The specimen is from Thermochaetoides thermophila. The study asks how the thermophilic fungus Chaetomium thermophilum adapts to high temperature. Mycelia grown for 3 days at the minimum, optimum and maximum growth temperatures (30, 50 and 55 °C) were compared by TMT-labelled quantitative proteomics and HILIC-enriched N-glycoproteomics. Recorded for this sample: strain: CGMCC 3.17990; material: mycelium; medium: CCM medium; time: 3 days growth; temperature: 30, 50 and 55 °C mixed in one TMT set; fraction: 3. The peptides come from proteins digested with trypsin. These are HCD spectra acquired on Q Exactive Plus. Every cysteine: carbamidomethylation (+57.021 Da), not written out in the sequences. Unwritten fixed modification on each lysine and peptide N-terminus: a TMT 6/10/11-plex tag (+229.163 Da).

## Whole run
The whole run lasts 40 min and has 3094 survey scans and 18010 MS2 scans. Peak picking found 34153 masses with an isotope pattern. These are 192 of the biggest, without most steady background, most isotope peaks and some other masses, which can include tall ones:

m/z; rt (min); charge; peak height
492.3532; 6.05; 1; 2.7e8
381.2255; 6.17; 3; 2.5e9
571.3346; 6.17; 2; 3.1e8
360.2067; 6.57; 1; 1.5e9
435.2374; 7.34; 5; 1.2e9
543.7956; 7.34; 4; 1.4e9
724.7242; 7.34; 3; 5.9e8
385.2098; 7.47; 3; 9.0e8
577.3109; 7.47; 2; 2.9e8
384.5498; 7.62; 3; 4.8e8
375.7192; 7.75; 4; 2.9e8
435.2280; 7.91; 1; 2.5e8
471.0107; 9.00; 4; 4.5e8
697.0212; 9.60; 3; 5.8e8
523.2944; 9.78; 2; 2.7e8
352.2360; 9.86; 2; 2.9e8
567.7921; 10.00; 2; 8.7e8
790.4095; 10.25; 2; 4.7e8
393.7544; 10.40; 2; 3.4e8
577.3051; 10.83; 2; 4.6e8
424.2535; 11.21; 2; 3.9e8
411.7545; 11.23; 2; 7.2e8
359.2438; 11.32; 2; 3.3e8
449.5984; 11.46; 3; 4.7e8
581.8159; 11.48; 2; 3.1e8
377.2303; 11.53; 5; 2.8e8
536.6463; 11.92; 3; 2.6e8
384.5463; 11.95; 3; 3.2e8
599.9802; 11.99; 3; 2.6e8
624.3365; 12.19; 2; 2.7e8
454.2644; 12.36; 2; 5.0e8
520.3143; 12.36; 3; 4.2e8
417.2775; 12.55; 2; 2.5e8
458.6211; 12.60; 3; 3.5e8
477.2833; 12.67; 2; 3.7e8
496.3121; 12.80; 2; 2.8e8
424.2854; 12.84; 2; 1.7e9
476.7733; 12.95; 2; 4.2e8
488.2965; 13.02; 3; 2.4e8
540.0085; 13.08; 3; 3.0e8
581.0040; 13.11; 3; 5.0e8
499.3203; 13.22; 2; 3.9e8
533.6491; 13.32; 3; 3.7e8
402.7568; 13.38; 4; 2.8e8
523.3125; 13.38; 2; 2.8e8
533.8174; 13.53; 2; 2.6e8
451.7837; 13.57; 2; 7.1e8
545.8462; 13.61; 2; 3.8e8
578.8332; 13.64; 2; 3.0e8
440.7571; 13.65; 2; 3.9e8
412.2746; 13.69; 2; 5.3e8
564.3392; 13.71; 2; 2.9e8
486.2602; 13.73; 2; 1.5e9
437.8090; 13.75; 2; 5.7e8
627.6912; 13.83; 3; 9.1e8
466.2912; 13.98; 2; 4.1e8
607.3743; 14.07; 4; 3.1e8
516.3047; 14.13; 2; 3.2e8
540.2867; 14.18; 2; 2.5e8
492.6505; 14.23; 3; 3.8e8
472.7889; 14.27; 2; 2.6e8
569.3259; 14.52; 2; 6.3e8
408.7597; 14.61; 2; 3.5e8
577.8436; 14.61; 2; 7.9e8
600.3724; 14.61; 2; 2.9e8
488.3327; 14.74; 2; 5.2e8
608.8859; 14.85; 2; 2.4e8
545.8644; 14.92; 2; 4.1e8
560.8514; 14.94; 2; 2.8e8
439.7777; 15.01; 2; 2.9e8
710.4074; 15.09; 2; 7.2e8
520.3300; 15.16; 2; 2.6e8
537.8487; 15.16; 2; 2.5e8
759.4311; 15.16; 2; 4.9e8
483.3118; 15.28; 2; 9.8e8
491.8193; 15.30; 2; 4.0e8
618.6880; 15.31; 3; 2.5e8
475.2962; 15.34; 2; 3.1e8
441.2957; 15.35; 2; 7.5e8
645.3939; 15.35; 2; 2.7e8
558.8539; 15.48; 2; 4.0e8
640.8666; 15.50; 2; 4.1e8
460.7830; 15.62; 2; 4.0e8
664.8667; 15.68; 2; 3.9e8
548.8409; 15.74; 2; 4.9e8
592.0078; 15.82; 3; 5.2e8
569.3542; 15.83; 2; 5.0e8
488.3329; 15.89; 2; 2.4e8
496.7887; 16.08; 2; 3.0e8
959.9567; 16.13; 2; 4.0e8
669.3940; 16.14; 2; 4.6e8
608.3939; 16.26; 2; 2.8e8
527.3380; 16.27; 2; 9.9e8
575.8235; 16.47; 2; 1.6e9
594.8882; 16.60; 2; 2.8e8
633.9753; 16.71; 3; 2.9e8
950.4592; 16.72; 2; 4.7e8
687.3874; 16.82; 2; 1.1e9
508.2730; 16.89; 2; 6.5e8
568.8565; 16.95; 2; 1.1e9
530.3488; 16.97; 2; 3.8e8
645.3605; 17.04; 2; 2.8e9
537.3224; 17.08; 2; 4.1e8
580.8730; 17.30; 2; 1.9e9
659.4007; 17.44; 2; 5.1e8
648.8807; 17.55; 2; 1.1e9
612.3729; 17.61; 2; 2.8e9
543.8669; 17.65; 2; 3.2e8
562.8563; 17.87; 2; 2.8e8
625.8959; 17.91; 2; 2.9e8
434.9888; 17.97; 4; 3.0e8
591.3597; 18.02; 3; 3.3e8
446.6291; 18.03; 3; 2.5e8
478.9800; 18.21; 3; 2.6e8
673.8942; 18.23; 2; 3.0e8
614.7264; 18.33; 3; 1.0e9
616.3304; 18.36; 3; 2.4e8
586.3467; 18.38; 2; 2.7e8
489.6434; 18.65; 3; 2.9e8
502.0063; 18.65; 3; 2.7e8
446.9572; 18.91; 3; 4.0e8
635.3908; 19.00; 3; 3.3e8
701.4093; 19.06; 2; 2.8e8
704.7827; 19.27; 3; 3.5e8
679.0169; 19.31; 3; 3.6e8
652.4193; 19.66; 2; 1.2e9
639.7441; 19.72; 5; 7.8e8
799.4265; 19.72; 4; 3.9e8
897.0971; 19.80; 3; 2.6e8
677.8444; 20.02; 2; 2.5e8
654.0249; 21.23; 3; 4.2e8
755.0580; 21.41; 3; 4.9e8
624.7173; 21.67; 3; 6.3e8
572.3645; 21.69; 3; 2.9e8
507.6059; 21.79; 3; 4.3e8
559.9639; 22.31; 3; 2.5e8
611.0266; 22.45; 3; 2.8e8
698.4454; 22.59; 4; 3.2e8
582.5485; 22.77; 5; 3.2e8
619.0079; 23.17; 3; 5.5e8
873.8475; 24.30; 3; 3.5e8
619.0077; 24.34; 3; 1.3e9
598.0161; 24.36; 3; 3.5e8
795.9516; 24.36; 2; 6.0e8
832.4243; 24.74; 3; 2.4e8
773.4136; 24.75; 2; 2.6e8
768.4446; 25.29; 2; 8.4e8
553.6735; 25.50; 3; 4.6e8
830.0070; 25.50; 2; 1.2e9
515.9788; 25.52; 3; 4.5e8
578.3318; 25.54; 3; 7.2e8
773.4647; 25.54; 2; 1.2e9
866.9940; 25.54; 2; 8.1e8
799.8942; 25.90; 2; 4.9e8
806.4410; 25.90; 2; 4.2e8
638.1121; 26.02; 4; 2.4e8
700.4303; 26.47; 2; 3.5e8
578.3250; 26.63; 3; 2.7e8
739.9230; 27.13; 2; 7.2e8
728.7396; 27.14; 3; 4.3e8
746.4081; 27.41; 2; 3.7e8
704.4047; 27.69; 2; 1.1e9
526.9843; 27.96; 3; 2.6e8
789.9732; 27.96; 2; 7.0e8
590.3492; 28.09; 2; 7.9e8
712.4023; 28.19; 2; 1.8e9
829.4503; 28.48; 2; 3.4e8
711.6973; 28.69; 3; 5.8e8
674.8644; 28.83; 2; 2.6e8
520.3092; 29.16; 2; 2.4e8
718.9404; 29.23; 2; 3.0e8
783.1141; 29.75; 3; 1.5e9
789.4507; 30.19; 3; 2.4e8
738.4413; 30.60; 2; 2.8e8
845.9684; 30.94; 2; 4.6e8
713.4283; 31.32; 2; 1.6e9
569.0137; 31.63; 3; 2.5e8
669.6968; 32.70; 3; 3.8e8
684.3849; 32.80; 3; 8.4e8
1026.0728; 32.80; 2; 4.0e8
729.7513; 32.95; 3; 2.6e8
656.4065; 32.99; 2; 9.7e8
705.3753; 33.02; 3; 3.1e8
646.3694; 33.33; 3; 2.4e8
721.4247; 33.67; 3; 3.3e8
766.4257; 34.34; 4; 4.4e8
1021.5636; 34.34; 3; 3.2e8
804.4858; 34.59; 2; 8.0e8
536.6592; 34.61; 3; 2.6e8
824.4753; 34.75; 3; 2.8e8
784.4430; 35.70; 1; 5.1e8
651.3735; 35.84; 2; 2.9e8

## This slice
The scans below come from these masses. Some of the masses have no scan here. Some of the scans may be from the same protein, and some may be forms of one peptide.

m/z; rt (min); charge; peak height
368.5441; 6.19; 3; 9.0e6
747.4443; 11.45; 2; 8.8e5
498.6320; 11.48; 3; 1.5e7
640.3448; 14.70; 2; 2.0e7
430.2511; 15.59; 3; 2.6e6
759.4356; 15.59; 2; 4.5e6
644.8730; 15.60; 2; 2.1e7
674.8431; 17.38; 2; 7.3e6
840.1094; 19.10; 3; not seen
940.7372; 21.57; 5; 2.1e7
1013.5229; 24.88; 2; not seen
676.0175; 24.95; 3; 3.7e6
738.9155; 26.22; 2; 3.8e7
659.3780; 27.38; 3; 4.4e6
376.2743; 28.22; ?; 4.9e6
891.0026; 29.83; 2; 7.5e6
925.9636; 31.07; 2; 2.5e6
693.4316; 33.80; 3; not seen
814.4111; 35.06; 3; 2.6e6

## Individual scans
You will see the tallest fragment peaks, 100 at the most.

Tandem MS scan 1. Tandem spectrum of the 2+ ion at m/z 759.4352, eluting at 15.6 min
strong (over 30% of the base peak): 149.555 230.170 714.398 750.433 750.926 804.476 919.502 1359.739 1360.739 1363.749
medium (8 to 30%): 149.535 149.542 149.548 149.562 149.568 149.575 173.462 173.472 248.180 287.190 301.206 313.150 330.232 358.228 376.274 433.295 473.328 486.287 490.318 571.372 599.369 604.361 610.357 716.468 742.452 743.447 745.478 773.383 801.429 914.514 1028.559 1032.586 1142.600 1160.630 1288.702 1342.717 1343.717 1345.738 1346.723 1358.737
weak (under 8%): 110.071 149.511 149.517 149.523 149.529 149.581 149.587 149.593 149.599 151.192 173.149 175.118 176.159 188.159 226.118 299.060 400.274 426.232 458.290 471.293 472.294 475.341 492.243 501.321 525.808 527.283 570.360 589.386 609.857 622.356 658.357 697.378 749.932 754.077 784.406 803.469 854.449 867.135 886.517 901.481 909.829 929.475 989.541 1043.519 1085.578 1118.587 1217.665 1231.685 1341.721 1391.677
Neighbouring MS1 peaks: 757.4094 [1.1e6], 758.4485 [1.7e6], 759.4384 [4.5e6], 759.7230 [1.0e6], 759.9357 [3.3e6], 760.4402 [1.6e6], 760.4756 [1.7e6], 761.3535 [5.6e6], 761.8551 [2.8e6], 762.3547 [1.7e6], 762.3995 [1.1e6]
Sequences that fit:
* GAQLDSINGGK (99%)
Explained peaks: {"intact tag": 230.170, "b1": 287.190, "a2": 330.232, "b2": 358.228, "y1": 376.274, "y2": 433.295, "a3": 458.290, "b3": 486.287, "y3": 490.318, "a4": 571.372, "b4": 599.369, "y4": 604.361, "b5": 714.398, "precursor-H2O 2+": 750.433, "precursor-NH3 2+": 750.926, "b6-NH3": 784.406, "b6": 801.429, "y6": 804.476, "a7": 886.517, "b7": 914.514, "y7": 919.502, "b8": 1028.559, "y8": 1032.586, "b9": 1085.578, "b10": 1142.600, "y10": 1231.685}
Looks chimeric with: AVEEDGVNVK (2+), giving b2 400.274, y2 475.341, y3 589.386, b4 658.357, y5 745.478, b5 773.383, b7 929.475, y7 989.541, b8 1043.519, y8 1118.587

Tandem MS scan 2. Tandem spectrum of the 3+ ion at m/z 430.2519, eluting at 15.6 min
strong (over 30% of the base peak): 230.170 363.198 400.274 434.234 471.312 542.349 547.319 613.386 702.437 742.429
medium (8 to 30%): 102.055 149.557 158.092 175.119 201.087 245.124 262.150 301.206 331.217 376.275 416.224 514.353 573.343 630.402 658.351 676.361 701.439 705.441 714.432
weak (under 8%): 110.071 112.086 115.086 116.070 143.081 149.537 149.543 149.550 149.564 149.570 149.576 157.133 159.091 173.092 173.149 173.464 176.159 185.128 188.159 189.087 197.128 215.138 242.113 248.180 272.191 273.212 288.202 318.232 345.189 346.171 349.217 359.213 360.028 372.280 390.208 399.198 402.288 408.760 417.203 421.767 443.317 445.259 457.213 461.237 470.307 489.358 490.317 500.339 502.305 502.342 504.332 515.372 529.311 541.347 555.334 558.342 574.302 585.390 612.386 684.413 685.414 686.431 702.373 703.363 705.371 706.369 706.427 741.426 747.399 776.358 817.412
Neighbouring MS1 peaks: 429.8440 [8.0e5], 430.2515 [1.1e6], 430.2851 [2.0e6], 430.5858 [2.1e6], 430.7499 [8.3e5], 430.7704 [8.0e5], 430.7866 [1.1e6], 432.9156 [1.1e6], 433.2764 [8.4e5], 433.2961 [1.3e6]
Sequences that fit:
* AVAAAEIATSR (99%)
Explained peaks: {"E immonium": 102.055, "R-NH3 immonium": 112.086, "int. AA-CO": 115.086, "int. AA": 143.081, "int. IA-CO": 157.133, "y1-NH3": 158.092, "int. AT": 173.092, "y1": 175.119, "int. IA": 185.128, "int. TS": 189.087, "int. AE": 201.087, "intact tag": 230.170, "y2-NH3": 245.124, "y2": 262.150, "a1": 273.212, "b1": 301.206, "y3-H2O": 345.189, "y3-NH3": 346.171, "y3": 363.198, "a2": 372.280, "b2": 400.274, "y4-H2O": 416.224, "y4-NH3": 417.203, "y4": 434.234, "a3": 443.317, "b3": 471.312, "a4": 514.353, "y5-H2O": 529.311, "b4": 542.349, "y5": 547.319, "a5": 585.390, "b5": 613.386, "y6-H2O": 658.351, "y6": 676.361, "a6": 714.432, "b6": 742.429, "y7": 747.399}

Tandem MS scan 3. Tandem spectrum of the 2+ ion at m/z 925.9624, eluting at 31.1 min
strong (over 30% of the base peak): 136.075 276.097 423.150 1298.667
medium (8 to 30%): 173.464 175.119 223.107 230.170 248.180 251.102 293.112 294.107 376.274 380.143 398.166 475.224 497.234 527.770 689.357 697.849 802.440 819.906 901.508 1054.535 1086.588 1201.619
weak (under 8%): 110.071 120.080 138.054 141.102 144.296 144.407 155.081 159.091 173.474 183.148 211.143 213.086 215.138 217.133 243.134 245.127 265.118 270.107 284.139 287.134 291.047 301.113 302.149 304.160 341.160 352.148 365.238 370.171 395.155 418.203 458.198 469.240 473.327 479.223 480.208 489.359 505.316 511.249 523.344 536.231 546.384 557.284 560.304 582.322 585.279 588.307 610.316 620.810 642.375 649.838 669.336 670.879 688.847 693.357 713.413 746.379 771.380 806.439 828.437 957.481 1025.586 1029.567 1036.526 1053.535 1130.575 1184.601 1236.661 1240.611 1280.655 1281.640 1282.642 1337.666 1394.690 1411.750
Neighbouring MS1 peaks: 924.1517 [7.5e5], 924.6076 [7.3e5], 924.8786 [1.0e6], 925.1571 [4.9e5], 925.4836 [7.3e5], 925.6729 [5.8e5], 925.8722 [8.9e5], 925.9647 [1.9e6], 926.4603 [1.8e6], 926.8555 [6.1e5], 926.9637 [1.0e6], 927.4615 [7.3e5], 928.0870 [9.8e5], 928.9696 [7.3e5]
Sequences that fit: unknown

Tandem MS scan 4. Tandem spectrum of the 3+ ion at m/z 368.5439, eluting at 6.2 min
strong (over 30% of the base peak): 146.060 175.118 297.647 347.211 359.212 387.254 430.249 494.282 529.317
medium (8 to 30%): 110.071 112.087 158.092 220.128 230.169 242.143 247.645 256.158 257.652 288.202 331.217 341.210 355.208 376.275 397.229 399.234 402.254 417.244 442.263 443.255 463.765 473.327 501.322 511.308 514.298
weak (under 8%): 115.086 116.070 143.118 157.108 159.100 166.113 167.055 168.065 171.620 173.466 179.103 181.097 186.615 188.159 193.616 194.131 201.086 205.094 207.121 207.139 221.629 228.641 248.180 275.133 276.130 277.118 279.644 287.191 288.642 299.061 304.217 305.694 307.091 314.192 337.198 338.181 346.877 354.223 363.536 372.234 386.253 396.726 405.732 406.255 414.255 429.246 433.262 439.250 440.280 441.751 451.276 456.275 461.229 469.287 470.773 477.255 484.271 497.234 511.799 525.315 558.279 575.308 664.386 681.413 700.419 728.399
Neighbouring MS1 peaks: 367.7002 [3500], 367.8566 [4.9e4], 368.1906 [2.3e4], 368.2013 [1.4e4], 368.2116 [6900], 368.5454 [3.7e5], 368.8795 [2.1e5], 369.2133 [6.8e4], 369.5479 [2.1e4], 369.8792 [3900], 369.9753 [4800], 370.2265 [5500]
Sequences that fit:
* EAVPM[+15.9949]RR (35%)
Explained peaks: {"R-NH3 immonium": 112.087, "y1-H2O": 157.108, "y1-NH3": 158.092, "y2 2+": 166.113, "y1": 175.118, "intact tag": 230.169, "y4-NH3 2+": 279.644, "y2-NH3": 314.192, "y2": 331.217, "precursor-CH4SO 3+": 347.211, "b1": 359.212, "a2": 402.254, "y3-CH4SO": 414.255, "b2": 430.249, "y3-NH3": 461.229, "a3": 501.322, "b3-H2O": 511.308, "b3": 529.317, "y4-NH3": 558.279, "y4": 575.308, "y6-CH4SO": 681.413}

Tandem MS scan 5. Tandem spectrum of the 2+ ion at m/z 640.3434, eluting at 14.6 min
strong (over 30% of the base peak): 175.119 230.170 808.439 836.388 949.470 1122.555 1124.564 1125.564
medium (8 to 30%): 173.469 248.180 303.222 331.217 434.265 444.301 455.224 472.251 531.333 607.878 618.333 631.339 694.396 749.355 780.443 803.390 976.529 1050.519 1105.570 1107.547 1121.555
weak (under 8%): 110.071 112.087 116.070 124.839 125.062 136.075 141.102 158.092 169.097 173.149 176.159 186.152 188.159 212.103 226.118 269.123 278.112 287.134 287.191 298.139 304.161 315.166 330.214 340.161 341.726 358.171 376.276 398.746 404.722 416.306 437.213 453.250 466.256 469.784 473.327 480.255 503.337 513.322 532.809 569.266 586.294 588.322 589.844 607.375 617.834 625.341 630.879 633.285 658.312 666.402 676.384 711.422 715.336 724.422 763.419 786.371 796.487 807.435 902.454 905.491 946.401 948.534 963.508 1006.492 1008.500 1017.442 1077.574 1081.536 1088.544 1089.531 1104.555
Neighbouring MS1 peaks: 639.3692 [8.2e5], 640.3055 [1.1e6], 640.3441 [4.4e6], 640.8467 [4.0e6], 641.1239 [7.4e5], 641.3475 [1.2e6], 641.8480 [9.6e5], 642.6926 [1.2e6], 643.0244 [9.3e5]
Sequences that fit:
* TLSYNPAER (99%)
Explained peaks: {"R-NH3 immonium": 112.087, "Y immonium": 136.075, "int. PA-CO": 141.102, "y1-NH3": 158.092, "int. PA": 169.097, "y1": 175.119, "int. NP": 212.103, "intact tag": 230.170, "int. YN": 278.112, "y2-NH3": 287.134, "int. PAE": 298.139, "a1": 303.222, "y2": 304.161, "b1": 331.217, "y3-NH3": 358.171, "a2": 416.306, "b2": 444.301, "y4-NH3": 455.224, "y4": 472.251, "a3": 503.337, "b3-H2O": 513.322, "b3": 531.333, "y5-NH3": 569.266, "y5": 586.294, "precursor-H2O 2+": 631.339, "a4": 666.402, "b4-H2O": 676.384, "b4": 694.396, "y6": 749.355, "a5": 780.443, "b5": 808.439, "y7": 836.388, "b6": 905.491, "a7": 948.534, "y8": 949.470, "b7": 976.529, "a8": 1077.574, "b8-NH3": 1088.544, "b8": 1105.570}

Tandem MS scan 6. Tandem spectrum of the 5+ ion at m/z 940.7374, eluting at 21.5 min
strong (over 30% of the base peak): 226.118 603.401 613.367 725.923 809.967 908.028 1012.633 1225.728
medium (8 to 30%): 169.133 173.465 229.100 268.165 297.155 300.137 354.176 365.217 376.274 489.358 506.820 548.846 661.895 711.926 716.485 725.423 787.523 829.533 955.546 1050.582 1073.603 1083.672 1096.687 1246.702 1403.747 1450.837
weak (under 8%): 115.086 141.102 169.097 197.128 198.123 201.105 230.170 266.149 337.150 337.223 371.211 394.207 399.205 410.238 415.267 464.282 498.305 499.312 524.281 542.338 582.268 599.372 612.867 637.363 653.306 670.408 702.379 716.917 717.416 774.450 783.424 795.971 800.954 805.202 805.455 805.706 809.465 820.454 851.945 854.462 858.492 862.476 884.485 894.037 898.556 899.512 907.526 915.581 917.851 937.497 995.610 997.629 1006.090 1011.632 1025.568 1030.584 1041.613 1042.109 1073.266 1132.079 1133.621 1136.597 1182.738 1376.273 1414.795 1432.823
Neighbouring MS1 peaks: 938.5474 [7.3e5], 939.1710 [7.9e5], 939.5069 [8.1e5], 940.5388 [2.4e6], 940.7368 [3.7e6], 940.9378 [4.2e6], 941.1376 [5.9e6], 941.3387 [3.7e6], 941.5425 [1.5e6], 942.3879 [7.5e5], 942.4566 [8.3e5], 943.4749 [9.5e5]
Sequences that fit:
* NKQPAVEPQPAPVPVAPAVHHQIPQQPMAVAPQALNLK selected as M+1 (95%)
Explained peaks: {"int. PA-CO": 141.102, "int. PA": 169.097, "int. PV-CO": 169.133, "int. PV": 197.128, "int. QP-CO": 198.123, "int. PM-CO": 201.105, "int. QP": 226.118, "int. PM": 229.100, "intact tag": 230.170, "int. PAP": 266.149, "int. PAV": 268.165, "int. QPA": 297.155, "int. PMA": 300.137, "int. PQQ": 354.176, "int. PAPV": 365.217, "y1": 376.274, "int. PQPA": 394.207, "int. PMAV": 399.205, "int. PQAL": 410.238, "b3 2+": 415.267, "int. PVPVA": 464.282, "y2": 489.358, "y7-NH3 2+": 498.305, "b5 2+": 499.312, "y7 2+": 506.820, "int. PQALN": 524.281, "y8 2+": 542.338, "b6 2+": 548.846, "int. PQQPM": 582.268, "y3": 603.401, "b7 2+": 613.367, "int. PQALNL": 637.363, "int. PQQPMA": 653.306, "b8 2+": 661.895, "y4": 716.485, "b9-H2O 2+": 716.917, "b9-NH3 2+": 717.416, "b9 2+": 725.923, "b10 2+": 774.450, "y5": 787.523, "b11 2+": 809.967, "b3": 829.533, "b12 2+": 858.492, "y6-NH3": 898.556, "b13-NH3 2+": 899.512, "b13 2+": 908.028, "y6": 915.581, "b22 3+": 917.851, "b23 3+": 955.546, "y7-NH3": 995.610, "b15 2+": 1006.090, "y7": 1012.633, "b25 3+": 1030.584, "b16 2+": 1041.613, "b16 2+ iso1": 1042.109, "b26 3+": 1073.266, "b26 3+ iso1": 1073.603, "y8": 1083.672, "b6": 1096.687, "y9": 1182.738, "b7": 1225.728, "b22 2+": 1376.273, "b23 2+": 1432.823, "b9": 1450.837}

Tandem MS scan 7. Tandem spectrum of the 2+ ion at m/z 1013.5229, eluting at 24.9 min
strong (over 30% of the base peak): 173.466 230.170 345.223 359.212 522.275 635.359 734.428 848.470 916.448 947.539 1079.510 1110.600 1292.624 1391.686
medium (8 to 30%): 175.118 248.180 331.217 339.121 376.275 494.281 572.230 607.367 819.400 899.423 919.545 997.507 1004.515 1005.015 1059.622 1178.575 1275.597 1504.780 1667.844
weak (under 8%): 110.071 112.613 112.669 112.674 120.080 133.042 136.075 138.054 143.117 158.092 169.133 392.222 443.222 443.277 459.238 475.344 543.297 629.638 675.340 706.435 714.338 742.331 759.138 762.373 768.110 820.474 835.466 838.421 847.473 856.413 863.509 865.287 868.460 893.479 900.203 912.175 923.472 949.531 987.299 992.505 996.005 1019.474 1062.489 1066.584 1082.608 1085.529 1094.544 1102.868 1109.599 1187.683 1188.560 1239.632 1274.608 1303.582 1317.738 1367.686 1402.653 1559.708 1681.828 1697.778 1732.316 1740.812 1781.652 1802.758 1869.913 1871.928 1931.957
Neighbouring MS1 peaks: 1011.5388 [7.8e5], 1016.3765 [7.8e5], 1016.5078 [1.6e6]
Sequences that fit:
* EYLVNVYPGSGSADGIR (99%)
Explained peaks: {"Y immonium": 136.075, "y1-NH3": 158.092, "y1": 175.118, "intact tag": 230.170, "a1": 331.217, "y3": 345.223, "b1": 359.212, "y4-NH3": 443.222, "a2": 494.281, "b2": 522.275, "a3": 607.367, "b3": 635.359, "y7": 675.340, "a4": 706.435, "b4": 734.428, "y8": 762.373, "y9": 819.400, "a5": 820.474, "b5": 848.470, "y10-NH3": 899.423, "y10": 916.448, "a6": 919.545, "b6": 947.539, "precursor-H2O 2+": 1004.515, "precursor-NH3 2+": 1005.015, "y11-NH3": 1062.489, "y11": 1079.510, "a7": 1082.608, "b7": 1110.600, "y12": 1178.575, "y13-H2O": 1274.608, "y13-NH3": 1275.597, "y13": 1292.624, "y14": 1391.686, "y15": 1504.780, "y16": 1667.844, "b14": 1681.828}

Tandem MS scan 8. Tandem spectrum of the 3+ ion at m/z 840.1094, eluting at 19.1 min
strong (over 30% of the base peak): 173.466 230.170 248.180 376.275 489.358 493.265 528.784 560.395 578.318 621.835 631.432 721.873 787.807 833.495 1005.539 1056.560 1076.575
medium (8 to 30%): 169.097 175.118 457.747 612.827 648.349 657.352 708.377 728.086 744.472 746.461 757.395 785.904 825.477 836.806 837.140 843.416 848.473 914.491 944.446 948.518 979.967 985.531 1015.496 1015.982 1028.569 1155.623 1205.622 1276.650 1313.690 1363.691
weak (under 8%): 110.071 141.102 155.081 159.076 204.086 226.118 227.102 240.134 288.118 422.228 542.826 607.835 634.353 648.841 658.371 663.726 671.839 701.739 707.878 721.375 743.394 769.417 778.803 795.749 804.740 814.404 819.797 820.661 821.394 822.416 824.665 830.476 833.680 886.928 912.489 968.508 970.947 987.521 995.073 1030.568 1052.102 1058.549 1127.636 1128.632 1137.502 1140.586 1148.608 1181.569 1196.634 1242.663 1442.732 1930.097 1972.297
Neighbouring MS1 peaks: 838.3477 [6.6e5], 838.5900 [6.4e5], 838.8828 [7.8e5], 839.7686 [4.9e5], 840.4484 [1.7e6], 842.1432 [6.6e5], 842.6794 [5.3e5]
Sequences that fit:
* RGEEAAAAAVSAEAGDSDAALK (99%)
Explained peaks: {"int. SA": 159.076, "intact tag": 230.170, "int. SAE": 288.118, "y1": 376.275, "b6 2+": 422.228, "b7 2+": 457.747, "y2": 489.358, "b8 2+": 493.265, "b9 2+": 528.784, "y3": 560.395, "b10 2+": 578.318, "b11-H2O 2+": 612.827, "b11 2+": 621.835, "y4": 631.432, "b12-H2O 2+": 648.349, "b12-NH3 2+": 648.841, "b12 2+": 657.352, "b13 2+": 721.873, "y5": 746.461, "b14 2+": 757.395, "b15 2+": 785.904, "y6": 833.495, "b16 2+": 843.416, "b17 2+": 886.928, "b7": 914.491, "b18 2+": 944.446, "y7": 948.518, "b19 2+": 979.967, "b8": 985.531, "y8-H2O": 987.521, "y8": 1005.539, "a9": 1028.569, "b9": 1056.560, "y9": 1076.575, "a10": 1127.636, "a10 iso1": 1128.632, "b10": 1155.623, "y10": 1205.622, "b11": 1242.663, "y11": 1276.650, "b12": 1313.690, "y12": 1363.691, "b13": 1442.732}

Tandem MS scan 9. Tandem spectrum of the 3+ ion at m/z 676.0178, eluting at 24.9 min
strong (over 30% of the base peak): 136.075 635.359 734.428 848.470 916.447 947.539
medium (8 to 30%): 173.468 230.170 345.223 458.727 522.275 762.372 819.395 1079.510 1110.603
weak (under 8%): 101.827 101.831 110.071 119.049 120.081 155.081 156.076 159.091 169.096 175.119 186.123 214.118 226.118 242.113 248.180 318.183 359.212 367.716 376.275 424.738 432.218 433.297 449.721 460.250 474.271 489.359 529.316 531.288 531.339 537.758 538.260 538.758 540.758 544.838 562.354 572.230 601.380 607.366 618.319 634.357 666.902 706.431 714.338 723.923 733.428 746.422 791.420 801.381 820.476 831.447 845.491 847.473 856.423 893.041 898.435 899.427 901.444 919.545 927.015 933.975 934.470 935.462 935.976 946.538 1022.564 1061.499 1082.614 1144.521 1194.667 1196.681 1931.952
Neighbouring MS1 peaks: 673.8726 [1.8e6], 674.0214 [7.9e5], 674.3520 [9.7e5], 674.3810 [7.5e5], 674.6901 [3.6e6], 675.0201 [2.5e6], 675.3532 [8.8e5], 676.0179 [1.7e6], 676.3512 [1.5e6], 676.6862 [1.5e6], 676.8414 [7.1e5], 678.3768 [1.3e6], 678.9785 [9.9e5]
The same neutral mass as scan 7, in a different charge state and at about the same time. Recurring here: that scan's b6, b7, y1, y3, y8, y9, y10 and y11.
Sequences that fit:
* EYLVNVYPGSGSADGIR (99%)
Explained peaks: {"Y immonium": 136.075, "int. PG": 155.081, "y1": 175.119, "int. VN-CO": 186.123, "int. VN": 214.118, "intact tag": 230.170, "int. PGS": 242.113, "y3": 345.223, "b1": 359.212, "y10-H2O 2+": 449.721, "y10 2+": 458.727, "y4": 460.250, "b2": 522.275, "y5": 531.288, "a3": 607.366, "y6": 618.319, "b3": 635.359, "a4": 706.431, "b4": 734.428, "y8": 762.372, "y9-H2O": 801.381, "y9": 819.395, "a5": 820.476, "b5-NH3": 831.447, "b5": 848.470, "y10-H2O": 898.435, "y10-NH3": 899.427, "y10": 916.447, "a6": 919.545, "b6": 947.539, "y11-H2O": 1061.499, "y11": 1079.510, "b7": 1110.603}

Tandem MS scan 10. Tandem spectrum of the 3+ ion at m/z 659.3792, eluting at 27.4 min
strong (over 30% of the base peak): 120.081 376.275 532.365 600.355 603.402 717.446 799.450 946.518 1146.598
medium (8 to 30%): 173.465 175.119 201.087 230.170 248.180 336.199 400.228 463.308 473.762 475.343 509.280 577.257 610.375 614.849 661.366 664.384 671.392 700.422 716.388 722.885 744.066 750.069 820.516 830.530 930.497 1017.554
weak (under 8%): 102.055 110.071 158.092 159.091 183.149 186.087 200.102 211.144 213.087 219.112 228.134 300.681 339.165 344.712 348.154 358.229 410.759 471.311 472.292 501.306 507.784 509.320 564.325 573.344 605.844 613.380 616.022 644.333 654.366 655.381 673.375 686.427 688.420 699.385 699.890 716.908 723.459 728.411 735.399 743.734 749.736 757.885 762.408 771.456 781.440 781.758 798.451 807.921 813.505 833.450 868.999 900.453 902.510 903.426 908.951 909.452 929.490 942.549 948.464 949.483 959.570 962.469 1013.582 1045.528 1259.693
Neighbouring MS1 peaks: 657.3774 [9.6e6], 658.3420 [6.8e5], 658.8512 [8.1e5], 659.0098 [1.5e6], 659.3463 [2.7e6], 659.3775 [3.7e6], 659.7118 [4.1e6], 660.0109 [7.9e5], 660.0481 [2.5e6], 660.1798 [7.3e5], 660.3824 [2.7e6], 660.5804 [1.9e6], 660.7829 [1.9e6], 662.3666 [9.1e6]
Sequences that fit:
* QLEAQFAELNAGVK (99%)
Explained peaks: {"E immonium": 102.055, "F immonium": 120.081, "int. NA-CO": 158.092, "int. NA": 186.087, "int. AQ": 200.102, "int. EA": 201.087, "int. FA": 219.112, "int. LN": 228.134, "intact tag": 230.170, "int. FAE": 348.154, "b1": 358.229, "y1": 376.275, "b2": 471.311, "y2": 475.343, "y3": 532.365, "b3": 600.355, "y4": 603.402, "b4-NH3": 654.366, "b4": 671.392, "y5-NH3": 700.422, "y5": 717.446, "a5": 771.456, "b5-H2O": 781.440, "b5": 799.450, "y6-NH3": 813.505, "y6": 830.530, "b6-NH3": 929.490, "y7-NH3": 942.549, "b6": 946.518, "y7": 959.570, "y8-NH3": 1013.582, "b7": 1017.554, "b8": 1146.598, "b9": 1259.693}

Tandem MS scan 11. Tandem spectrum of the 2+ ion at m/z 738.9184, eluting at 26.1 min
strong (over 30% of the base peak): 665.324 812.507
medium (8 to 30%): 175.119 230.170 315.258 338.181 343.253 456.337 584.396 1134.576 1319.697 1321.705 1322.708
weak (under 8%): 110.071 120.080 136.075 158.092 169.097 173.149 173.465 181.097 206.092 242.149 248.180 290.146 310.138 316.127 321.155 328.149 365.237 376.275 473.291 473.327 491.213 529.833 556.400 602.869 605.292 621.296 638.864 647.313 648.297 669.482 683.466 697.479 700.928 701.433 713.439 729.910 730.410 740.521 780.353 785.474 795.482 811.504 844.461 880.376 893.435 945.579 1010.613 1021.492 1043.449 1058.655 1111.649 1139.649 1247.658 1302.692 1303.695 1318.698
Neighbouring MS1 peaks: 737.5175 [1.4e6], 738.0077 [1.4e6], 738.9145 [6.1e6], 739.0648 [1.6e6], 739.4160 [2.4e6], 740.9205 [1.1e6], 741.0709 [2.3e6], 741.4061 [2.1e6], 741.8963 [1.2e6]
Sequences that fit:
* ILQIDPTEYR (99%)
Explained peaks: {"Y immonium": 136.075, "y1-NH3": 158.092, "y1": 175.119, "intact tag": 230.170, "int. LQ": 242.149, "int. PTE-H2O": 310.138, "a1": 315.258, "y2-NH3": 321.155, "int. PTE": 328.149, "y2": 338.181, "b1": 343.253, "b2": 456.337, "int. PTEY": 491.213, "a3": 556.400, "b3": 584.396, "y5-H2O": 647.313, "y5-NH3": 648.297, "y5": 665.324, "a4": 669.482, "b4": 697.479, "precursor-H2O 2+": 729.910, "precursor-H2O 2+ iso1": 730.410, "y6": 780.353, "b5-NH3": 795.482, "b5": 812.507, "y7": 893.435, "b7": 1010.613, "y8": 1021.492, "a8": 1111.649, "y9": 1134.576, "b8": 1139.649}

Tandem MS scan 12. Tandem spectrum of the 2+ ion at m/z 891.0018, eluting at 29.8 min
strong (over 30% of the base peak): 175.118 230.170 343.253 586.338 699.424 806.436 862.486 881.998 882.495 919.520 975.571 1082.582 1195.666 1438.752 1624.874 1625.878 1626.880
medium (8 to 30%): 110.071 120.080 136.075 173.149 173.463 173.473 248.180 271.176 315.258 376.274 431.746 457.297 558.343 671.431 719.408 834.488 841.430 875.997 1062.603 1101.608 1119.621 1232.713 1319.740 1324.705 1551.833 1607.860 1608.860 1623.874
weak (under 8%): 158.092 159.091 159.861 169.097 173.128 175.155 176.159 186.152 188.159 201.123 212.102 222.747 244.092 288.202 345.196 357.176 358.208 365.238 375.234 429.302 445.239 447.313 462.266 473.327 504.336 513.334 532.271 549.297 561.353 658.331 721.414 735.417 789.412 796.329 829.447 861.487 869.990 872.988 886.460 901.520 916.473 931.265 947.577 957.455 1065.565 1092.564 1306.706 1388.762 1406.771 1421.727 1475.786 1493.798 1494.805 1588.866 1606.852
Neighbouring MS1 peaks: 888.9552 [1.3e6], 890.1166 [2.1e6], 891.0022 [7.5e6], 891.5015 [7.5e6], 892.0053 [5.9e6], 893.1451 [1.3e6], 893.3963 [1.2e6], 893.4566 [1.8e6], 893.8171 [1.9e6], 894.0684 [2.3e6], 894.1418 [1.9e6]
Sequences that fit:
* LNEIYISGLSSSIR (99%)
Explained peaks: {"Y immonium": 136.075, "y1-NH3": 158.092, "int. IS-CO": 173.128, "y1": 175.118, "int. IS": 201.123, "intact tag": 230.170, "int. NE": 244.092, "y2-NH3": 271.176, "y2": 288.202, "a1": 315.258, "b1": 343.253, "int. NEI": 357.176, "y3-NH3": 358.208, "y3": 375.234, "a2": 429.302, "y4-NH3": 445.239, "b2": 457.297, "y4": 462.266, "y5-NH3": 532.271, "y5": 549.297, "a3": 558.343, "b3": 586.338, "a4": 671.431, "b4": 699.424, "y7": 719.408, "y8-NH3": 789.412, "y8": 806.436, "a5": 834.488, "b5": 862.486, "precursor-H2O 2+": 881.998, "precursor-NH3 2+": 882.495, "y9": 919.520, "a6": 947.577, "b6": 975.571, "b7": 1062.603, "y10-NH3": 1065.565, "y10": 1082.582, "b8-H2O": 1101.608, "b8": 1119.621, "y11": 1195.666, "b9": 1232.713, "y12-H2O": 1306.706, "b10": 1319.740, "y12": 1324.705, "b11-H2O": 1388.762, "b11": 1406.771, "y13-NH3": 1421.727, "y13": 1438.752, "b12-H2O": 1475.786, "b12": 1493.798, "b12 iso1": 1494.805, "b13-H2O": 1588.866}

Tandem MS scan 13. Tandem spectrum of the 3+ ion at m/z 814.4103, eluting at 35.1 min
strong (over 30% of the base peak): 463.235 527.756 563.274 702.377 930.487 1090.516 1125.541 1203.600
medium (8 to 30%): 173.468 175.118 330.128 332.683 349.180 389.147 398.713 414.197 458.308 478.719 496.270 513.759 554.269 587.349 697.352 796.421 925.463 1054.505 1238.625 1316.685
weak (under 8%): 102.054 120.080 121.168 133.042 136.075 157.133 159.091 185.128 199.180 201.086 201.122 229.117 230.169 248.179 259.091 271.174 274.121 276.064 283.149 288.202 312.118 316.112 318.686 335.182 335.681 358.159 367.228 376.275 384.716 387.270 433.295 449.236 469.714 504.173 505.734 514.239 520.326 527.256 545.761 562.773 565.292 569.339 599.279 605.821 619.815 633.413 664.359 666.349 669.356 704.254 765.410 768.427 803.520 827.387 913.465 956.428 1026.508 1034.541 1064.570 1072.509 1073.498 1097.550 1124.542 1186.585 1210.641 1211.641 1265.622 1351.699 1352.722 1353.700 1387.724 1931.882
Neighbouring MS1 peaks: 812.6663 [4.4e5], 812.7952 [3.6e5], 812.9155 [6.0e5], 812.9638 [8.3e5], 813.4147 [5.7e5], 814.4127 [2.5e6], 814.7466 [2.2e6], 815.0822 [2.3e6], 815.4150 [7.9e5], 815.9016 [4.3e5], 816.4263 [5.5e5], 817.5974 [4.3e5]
Sequences that fit: no confident match

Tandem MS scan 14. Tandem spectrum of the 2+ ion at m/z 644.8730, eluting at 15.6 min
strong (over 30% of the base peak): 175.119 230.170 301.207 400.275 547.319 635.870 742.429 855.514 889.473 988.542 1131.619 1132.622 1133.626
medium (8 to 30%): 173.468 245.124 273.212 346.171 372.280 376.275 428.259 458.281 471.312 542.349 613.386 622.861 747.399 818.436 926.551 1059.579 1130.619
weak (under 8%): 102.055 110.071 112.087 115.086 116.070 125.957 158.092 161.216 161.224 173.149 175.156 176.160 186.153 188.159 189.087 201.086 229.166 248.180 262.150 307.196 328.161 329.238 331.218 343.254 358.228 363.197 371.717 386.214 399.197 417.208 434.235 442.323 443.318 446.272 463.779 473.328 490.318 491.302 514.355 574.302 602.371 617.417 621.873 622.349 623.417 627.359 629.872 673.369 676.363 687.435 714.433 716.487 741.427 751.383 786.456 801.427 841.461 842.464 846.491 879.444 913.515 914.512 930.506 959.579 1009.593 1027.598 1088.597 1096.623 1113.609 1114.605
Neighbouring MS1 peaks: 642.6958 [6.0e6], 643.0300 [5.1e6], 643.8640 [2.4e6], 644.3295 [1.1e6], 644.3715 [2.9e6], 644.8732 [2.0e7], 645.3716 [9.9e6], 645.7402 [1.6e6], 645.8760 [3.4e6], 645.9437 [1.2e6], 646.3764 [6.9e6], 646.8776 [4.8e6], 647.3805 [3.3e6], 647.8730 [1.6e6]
The same neutral mass as scan 2, in a different charge state and at about the same time. Shared peaks include that scan's b6, y1, y2, y3, y4, y5, y6 and y7.
Sequences that fit:
* AVAAAEIATSR (99%)
Explained peaks: {"E immonium": 102.055, "R-NH3 immonium": 112.087, "y1-NH3": 158.092, "y1": 175.119, "int. TS": 189.087, "int. AE": 201.086, "intact tag": 230.170, "y2-NH3": 245.124, "y2": 262.150, "a1": 273.212, "b1": 301.207, "y3-NH3": 346.171, "y3": 363.197, "a2": 372.280, "b2": 400.275, "y4-NH3": 417.208, "y4": 434.235, "a3": 443.318, "b3": 471.312, "a4": 514.355, "b4": 542.349, "y5": 547.319, "b5": 613.386, "precursor-H2O 2+": 635.870, "y6": 676.363, "a6": 714.433, "b6": 742.429, "y7": 747.399, "y8": 818.436, "b7": 855.514, "y9": 889.473, "b8": 926.551, "y10": 988.542, "b9-H2O": 1009.593, "b9": 1027.598, "b10-H2O": 1096.623}

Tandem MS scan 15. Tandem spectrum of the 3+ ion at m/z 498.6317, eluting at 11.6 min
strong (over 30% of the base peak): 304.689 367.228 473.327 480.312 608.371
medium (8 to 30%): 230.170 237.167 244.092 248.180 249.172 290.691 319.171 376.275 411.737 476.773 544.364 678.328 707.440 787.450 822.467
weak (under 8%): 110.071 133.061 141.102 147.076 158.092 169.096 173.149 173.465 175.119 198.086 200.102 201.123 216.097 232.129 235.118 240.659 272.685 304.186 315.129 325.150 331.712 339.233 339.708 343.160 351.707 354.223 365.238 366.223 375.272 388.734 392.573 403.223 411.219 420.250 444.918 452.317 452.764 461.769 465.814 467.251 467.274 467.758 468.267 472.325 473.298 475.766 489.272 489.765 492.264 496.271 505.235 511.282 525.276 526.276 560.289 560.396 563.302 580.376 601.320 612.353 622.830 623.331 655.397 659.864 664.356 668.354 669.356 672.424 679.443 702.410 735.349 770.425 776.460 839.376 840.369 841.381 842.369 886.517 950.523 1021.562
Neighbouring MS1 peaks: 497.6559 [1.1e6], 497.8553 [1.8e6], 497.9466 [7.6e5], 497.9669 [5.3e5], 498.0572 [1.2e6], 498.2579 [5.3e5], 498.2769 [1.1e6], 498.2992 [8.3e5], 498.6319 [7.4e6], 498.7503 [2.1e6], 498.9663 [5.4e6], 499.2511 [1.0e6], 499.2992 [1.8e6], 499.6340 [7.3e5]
Sequences that fit:
* HIQVN[+0.9840]QAPK (99%)
Explained peaks: {"H immonium": 110.071, "int. AP-CO": 141.102, "int. AP": 169.096, "int. QA": 200.102, "int. N[+0.9840]Q-CO": 216.097, "intact tag": 230.170, "y2 2+": 237.167, "b2 2+": 240.659, "int. N[+0.9840]Q": 244.092, "y3 2+": 272.685, "b3 2+": 304.689, "int. N[+0.9840]QA": 315.129, "a1": 339.233, "int. QVN[+0.9840]": 343.160, "b4 2+": 354.223, "b1": 367.228, "y1": 376.275, "b5-NH3 2+": 403.223, "b5 2+": 411.737, "a2": 452.317, "b6-NH3 2+": 467.251, "b6-NH3 2+ iso1": 467.758, "y2": 473.327, "b6 2+": 475.766, "b2": 480.312, "b7 2+": 511.282, "y3": 544.364, "a3": 580.376, "b3": 608.371, "y4-NH3": 655.397, "y4": 672.424, "a4": 679.443, "b4": 707.440, "y5-NH3": 770.425, "y5": 787.450, "b5": 822.467, "y6": 886.517, "b6": 950.523, "b7": 1021.562}

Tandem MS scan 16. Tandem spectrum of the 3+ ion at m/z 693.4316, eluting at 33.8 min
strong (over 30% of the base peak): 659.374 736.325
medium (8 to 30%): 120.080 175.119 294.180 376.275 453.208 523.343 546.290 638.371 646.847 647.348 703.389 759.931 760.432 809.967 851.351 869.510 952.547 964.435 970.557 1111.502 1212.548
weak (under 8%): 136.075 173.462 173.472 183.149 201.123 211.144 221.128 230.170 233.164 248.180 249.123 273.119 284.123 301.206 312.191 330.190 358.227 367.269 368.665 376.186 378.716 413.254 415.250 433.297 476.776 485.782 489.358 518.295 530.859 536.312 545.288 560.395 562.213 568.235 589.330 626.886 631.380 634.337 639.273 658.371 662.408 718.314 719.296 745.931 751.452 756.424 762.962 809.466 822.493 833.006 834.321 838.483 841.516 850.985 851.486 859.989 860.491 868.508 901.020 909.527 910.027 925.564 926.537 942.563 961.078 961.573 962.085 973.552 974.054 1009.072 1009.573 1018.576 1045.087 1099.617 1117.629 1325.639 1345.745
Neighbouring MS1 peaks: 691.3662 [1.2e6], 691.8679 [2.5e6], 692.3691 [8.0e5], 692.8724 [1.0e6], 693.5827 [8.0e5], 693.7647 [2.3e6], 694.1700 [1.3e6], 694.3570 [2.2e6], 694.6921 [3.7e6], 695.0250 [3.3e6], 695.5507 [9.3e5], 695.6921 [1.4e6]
Sequences that fit:
* ALTFLQN[+0.9840]VIDKK (30%)
* ALTFLQ[+0.9840]NVIDKK (10%)
Explained peaks under the best match: {"F immonium": 120.080, "intact tag": 230.170, "b1": 301.206, "y2 2+": 367.269, "y1": 376.275, "y5 2+": 530.859, "b4": 662.408, "y10 2+": 833.006, "b7": 1018.576, "b8-H2O": 1099.617, "b8": 1117.629, "b10": 1345.745}

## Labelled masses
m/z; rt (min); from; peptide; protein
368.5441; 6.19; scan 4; EAVPM[+15.9949]RR (only a guess); Large ribosomal subunit protein uL22 (G0SGY1), if the peptide is right
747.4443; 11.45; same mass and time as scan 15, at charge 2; HIQVN[+0.9840]QAPK; Large ribosomal subunit protein uL22 (G0SGY1)
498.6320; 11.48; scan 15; HIQVN[+0.9840]QAPK; Large ribosomal subunit protein uL22 (G0SGY1)
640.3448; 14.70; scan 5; TLSYNPAER; Coatomer subunit alpha (G0SB59)
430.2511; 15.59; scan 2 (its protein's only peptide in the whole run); AVAAAEIATSR; Putative regulator of chromosome condensation protein (G0S954) (rests on one peptide)
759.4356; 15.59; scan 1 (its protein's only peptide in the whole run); GAQLDSINGGK; Putative carbohydrate binding protein (G0S2Z5) (rests on one peptide)
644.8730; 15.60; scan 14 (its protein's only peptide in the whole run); AVAAAEIATSR; Putative regulator of chromosome condensation protein (G0S954) (rests on one peptide)
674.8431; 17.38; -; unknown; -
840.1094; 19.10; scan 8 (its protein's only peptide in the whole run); RGEEAAAAAVSAEAGDSDAALK; RNA polymerase II holoenzyme cyclin-like subunit (G0SBU3) (rests on one peptide)
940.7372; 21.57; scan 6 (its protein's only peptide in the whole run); NKQPAVEPQPAPVPVAPAVHHQIPQQPMAVAPQALNLK selected as M+1; Putative high mobility group protein (G0SF24) (rests on one peptide)
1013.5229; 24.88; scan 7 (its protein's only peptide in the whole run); EYLVNVYPGSGSADGIR; Aminotransferase-like protein (G0S642) (rests on one peptide)
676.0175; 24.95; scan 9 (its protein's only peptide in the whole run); EYLVNVYPGSGSADGIR; Aminotransferase-like protein (G0S642) (rests on one peptide)
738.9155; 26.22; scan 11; ILQIDPTEYR; Coatomer subunit alpha (G0SB59)
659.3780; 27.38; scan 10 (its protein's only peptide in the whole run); QLEAQFAELNAGVK; Conserved oligomeric Golgi complex subunit 5 (G0SBE0) (rests on one peptide)
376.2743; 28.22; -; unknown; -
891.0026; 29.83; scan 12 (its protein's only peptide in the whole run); LNEIYISGLSSSIR; Hydrolase-like protein (G0S3X4) (rests on one peptide)
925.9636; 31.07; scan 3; unknown; -
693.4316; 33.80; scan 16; ALTFLQN[+0.9840]VIDKK (only a guess); Large ribosomal subunit protein uL22 (G0SGY1), if the peptide is right
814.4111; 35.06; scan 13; unknown; -

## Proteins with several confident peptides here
- Scans 5 and 11: 2 peptides of Coatomer subunit alpha (CTHT_0049000, G0SB59, Chaetomium thermophilum). These scans cover residues 376-384 and 596-605 of its 1212 residues.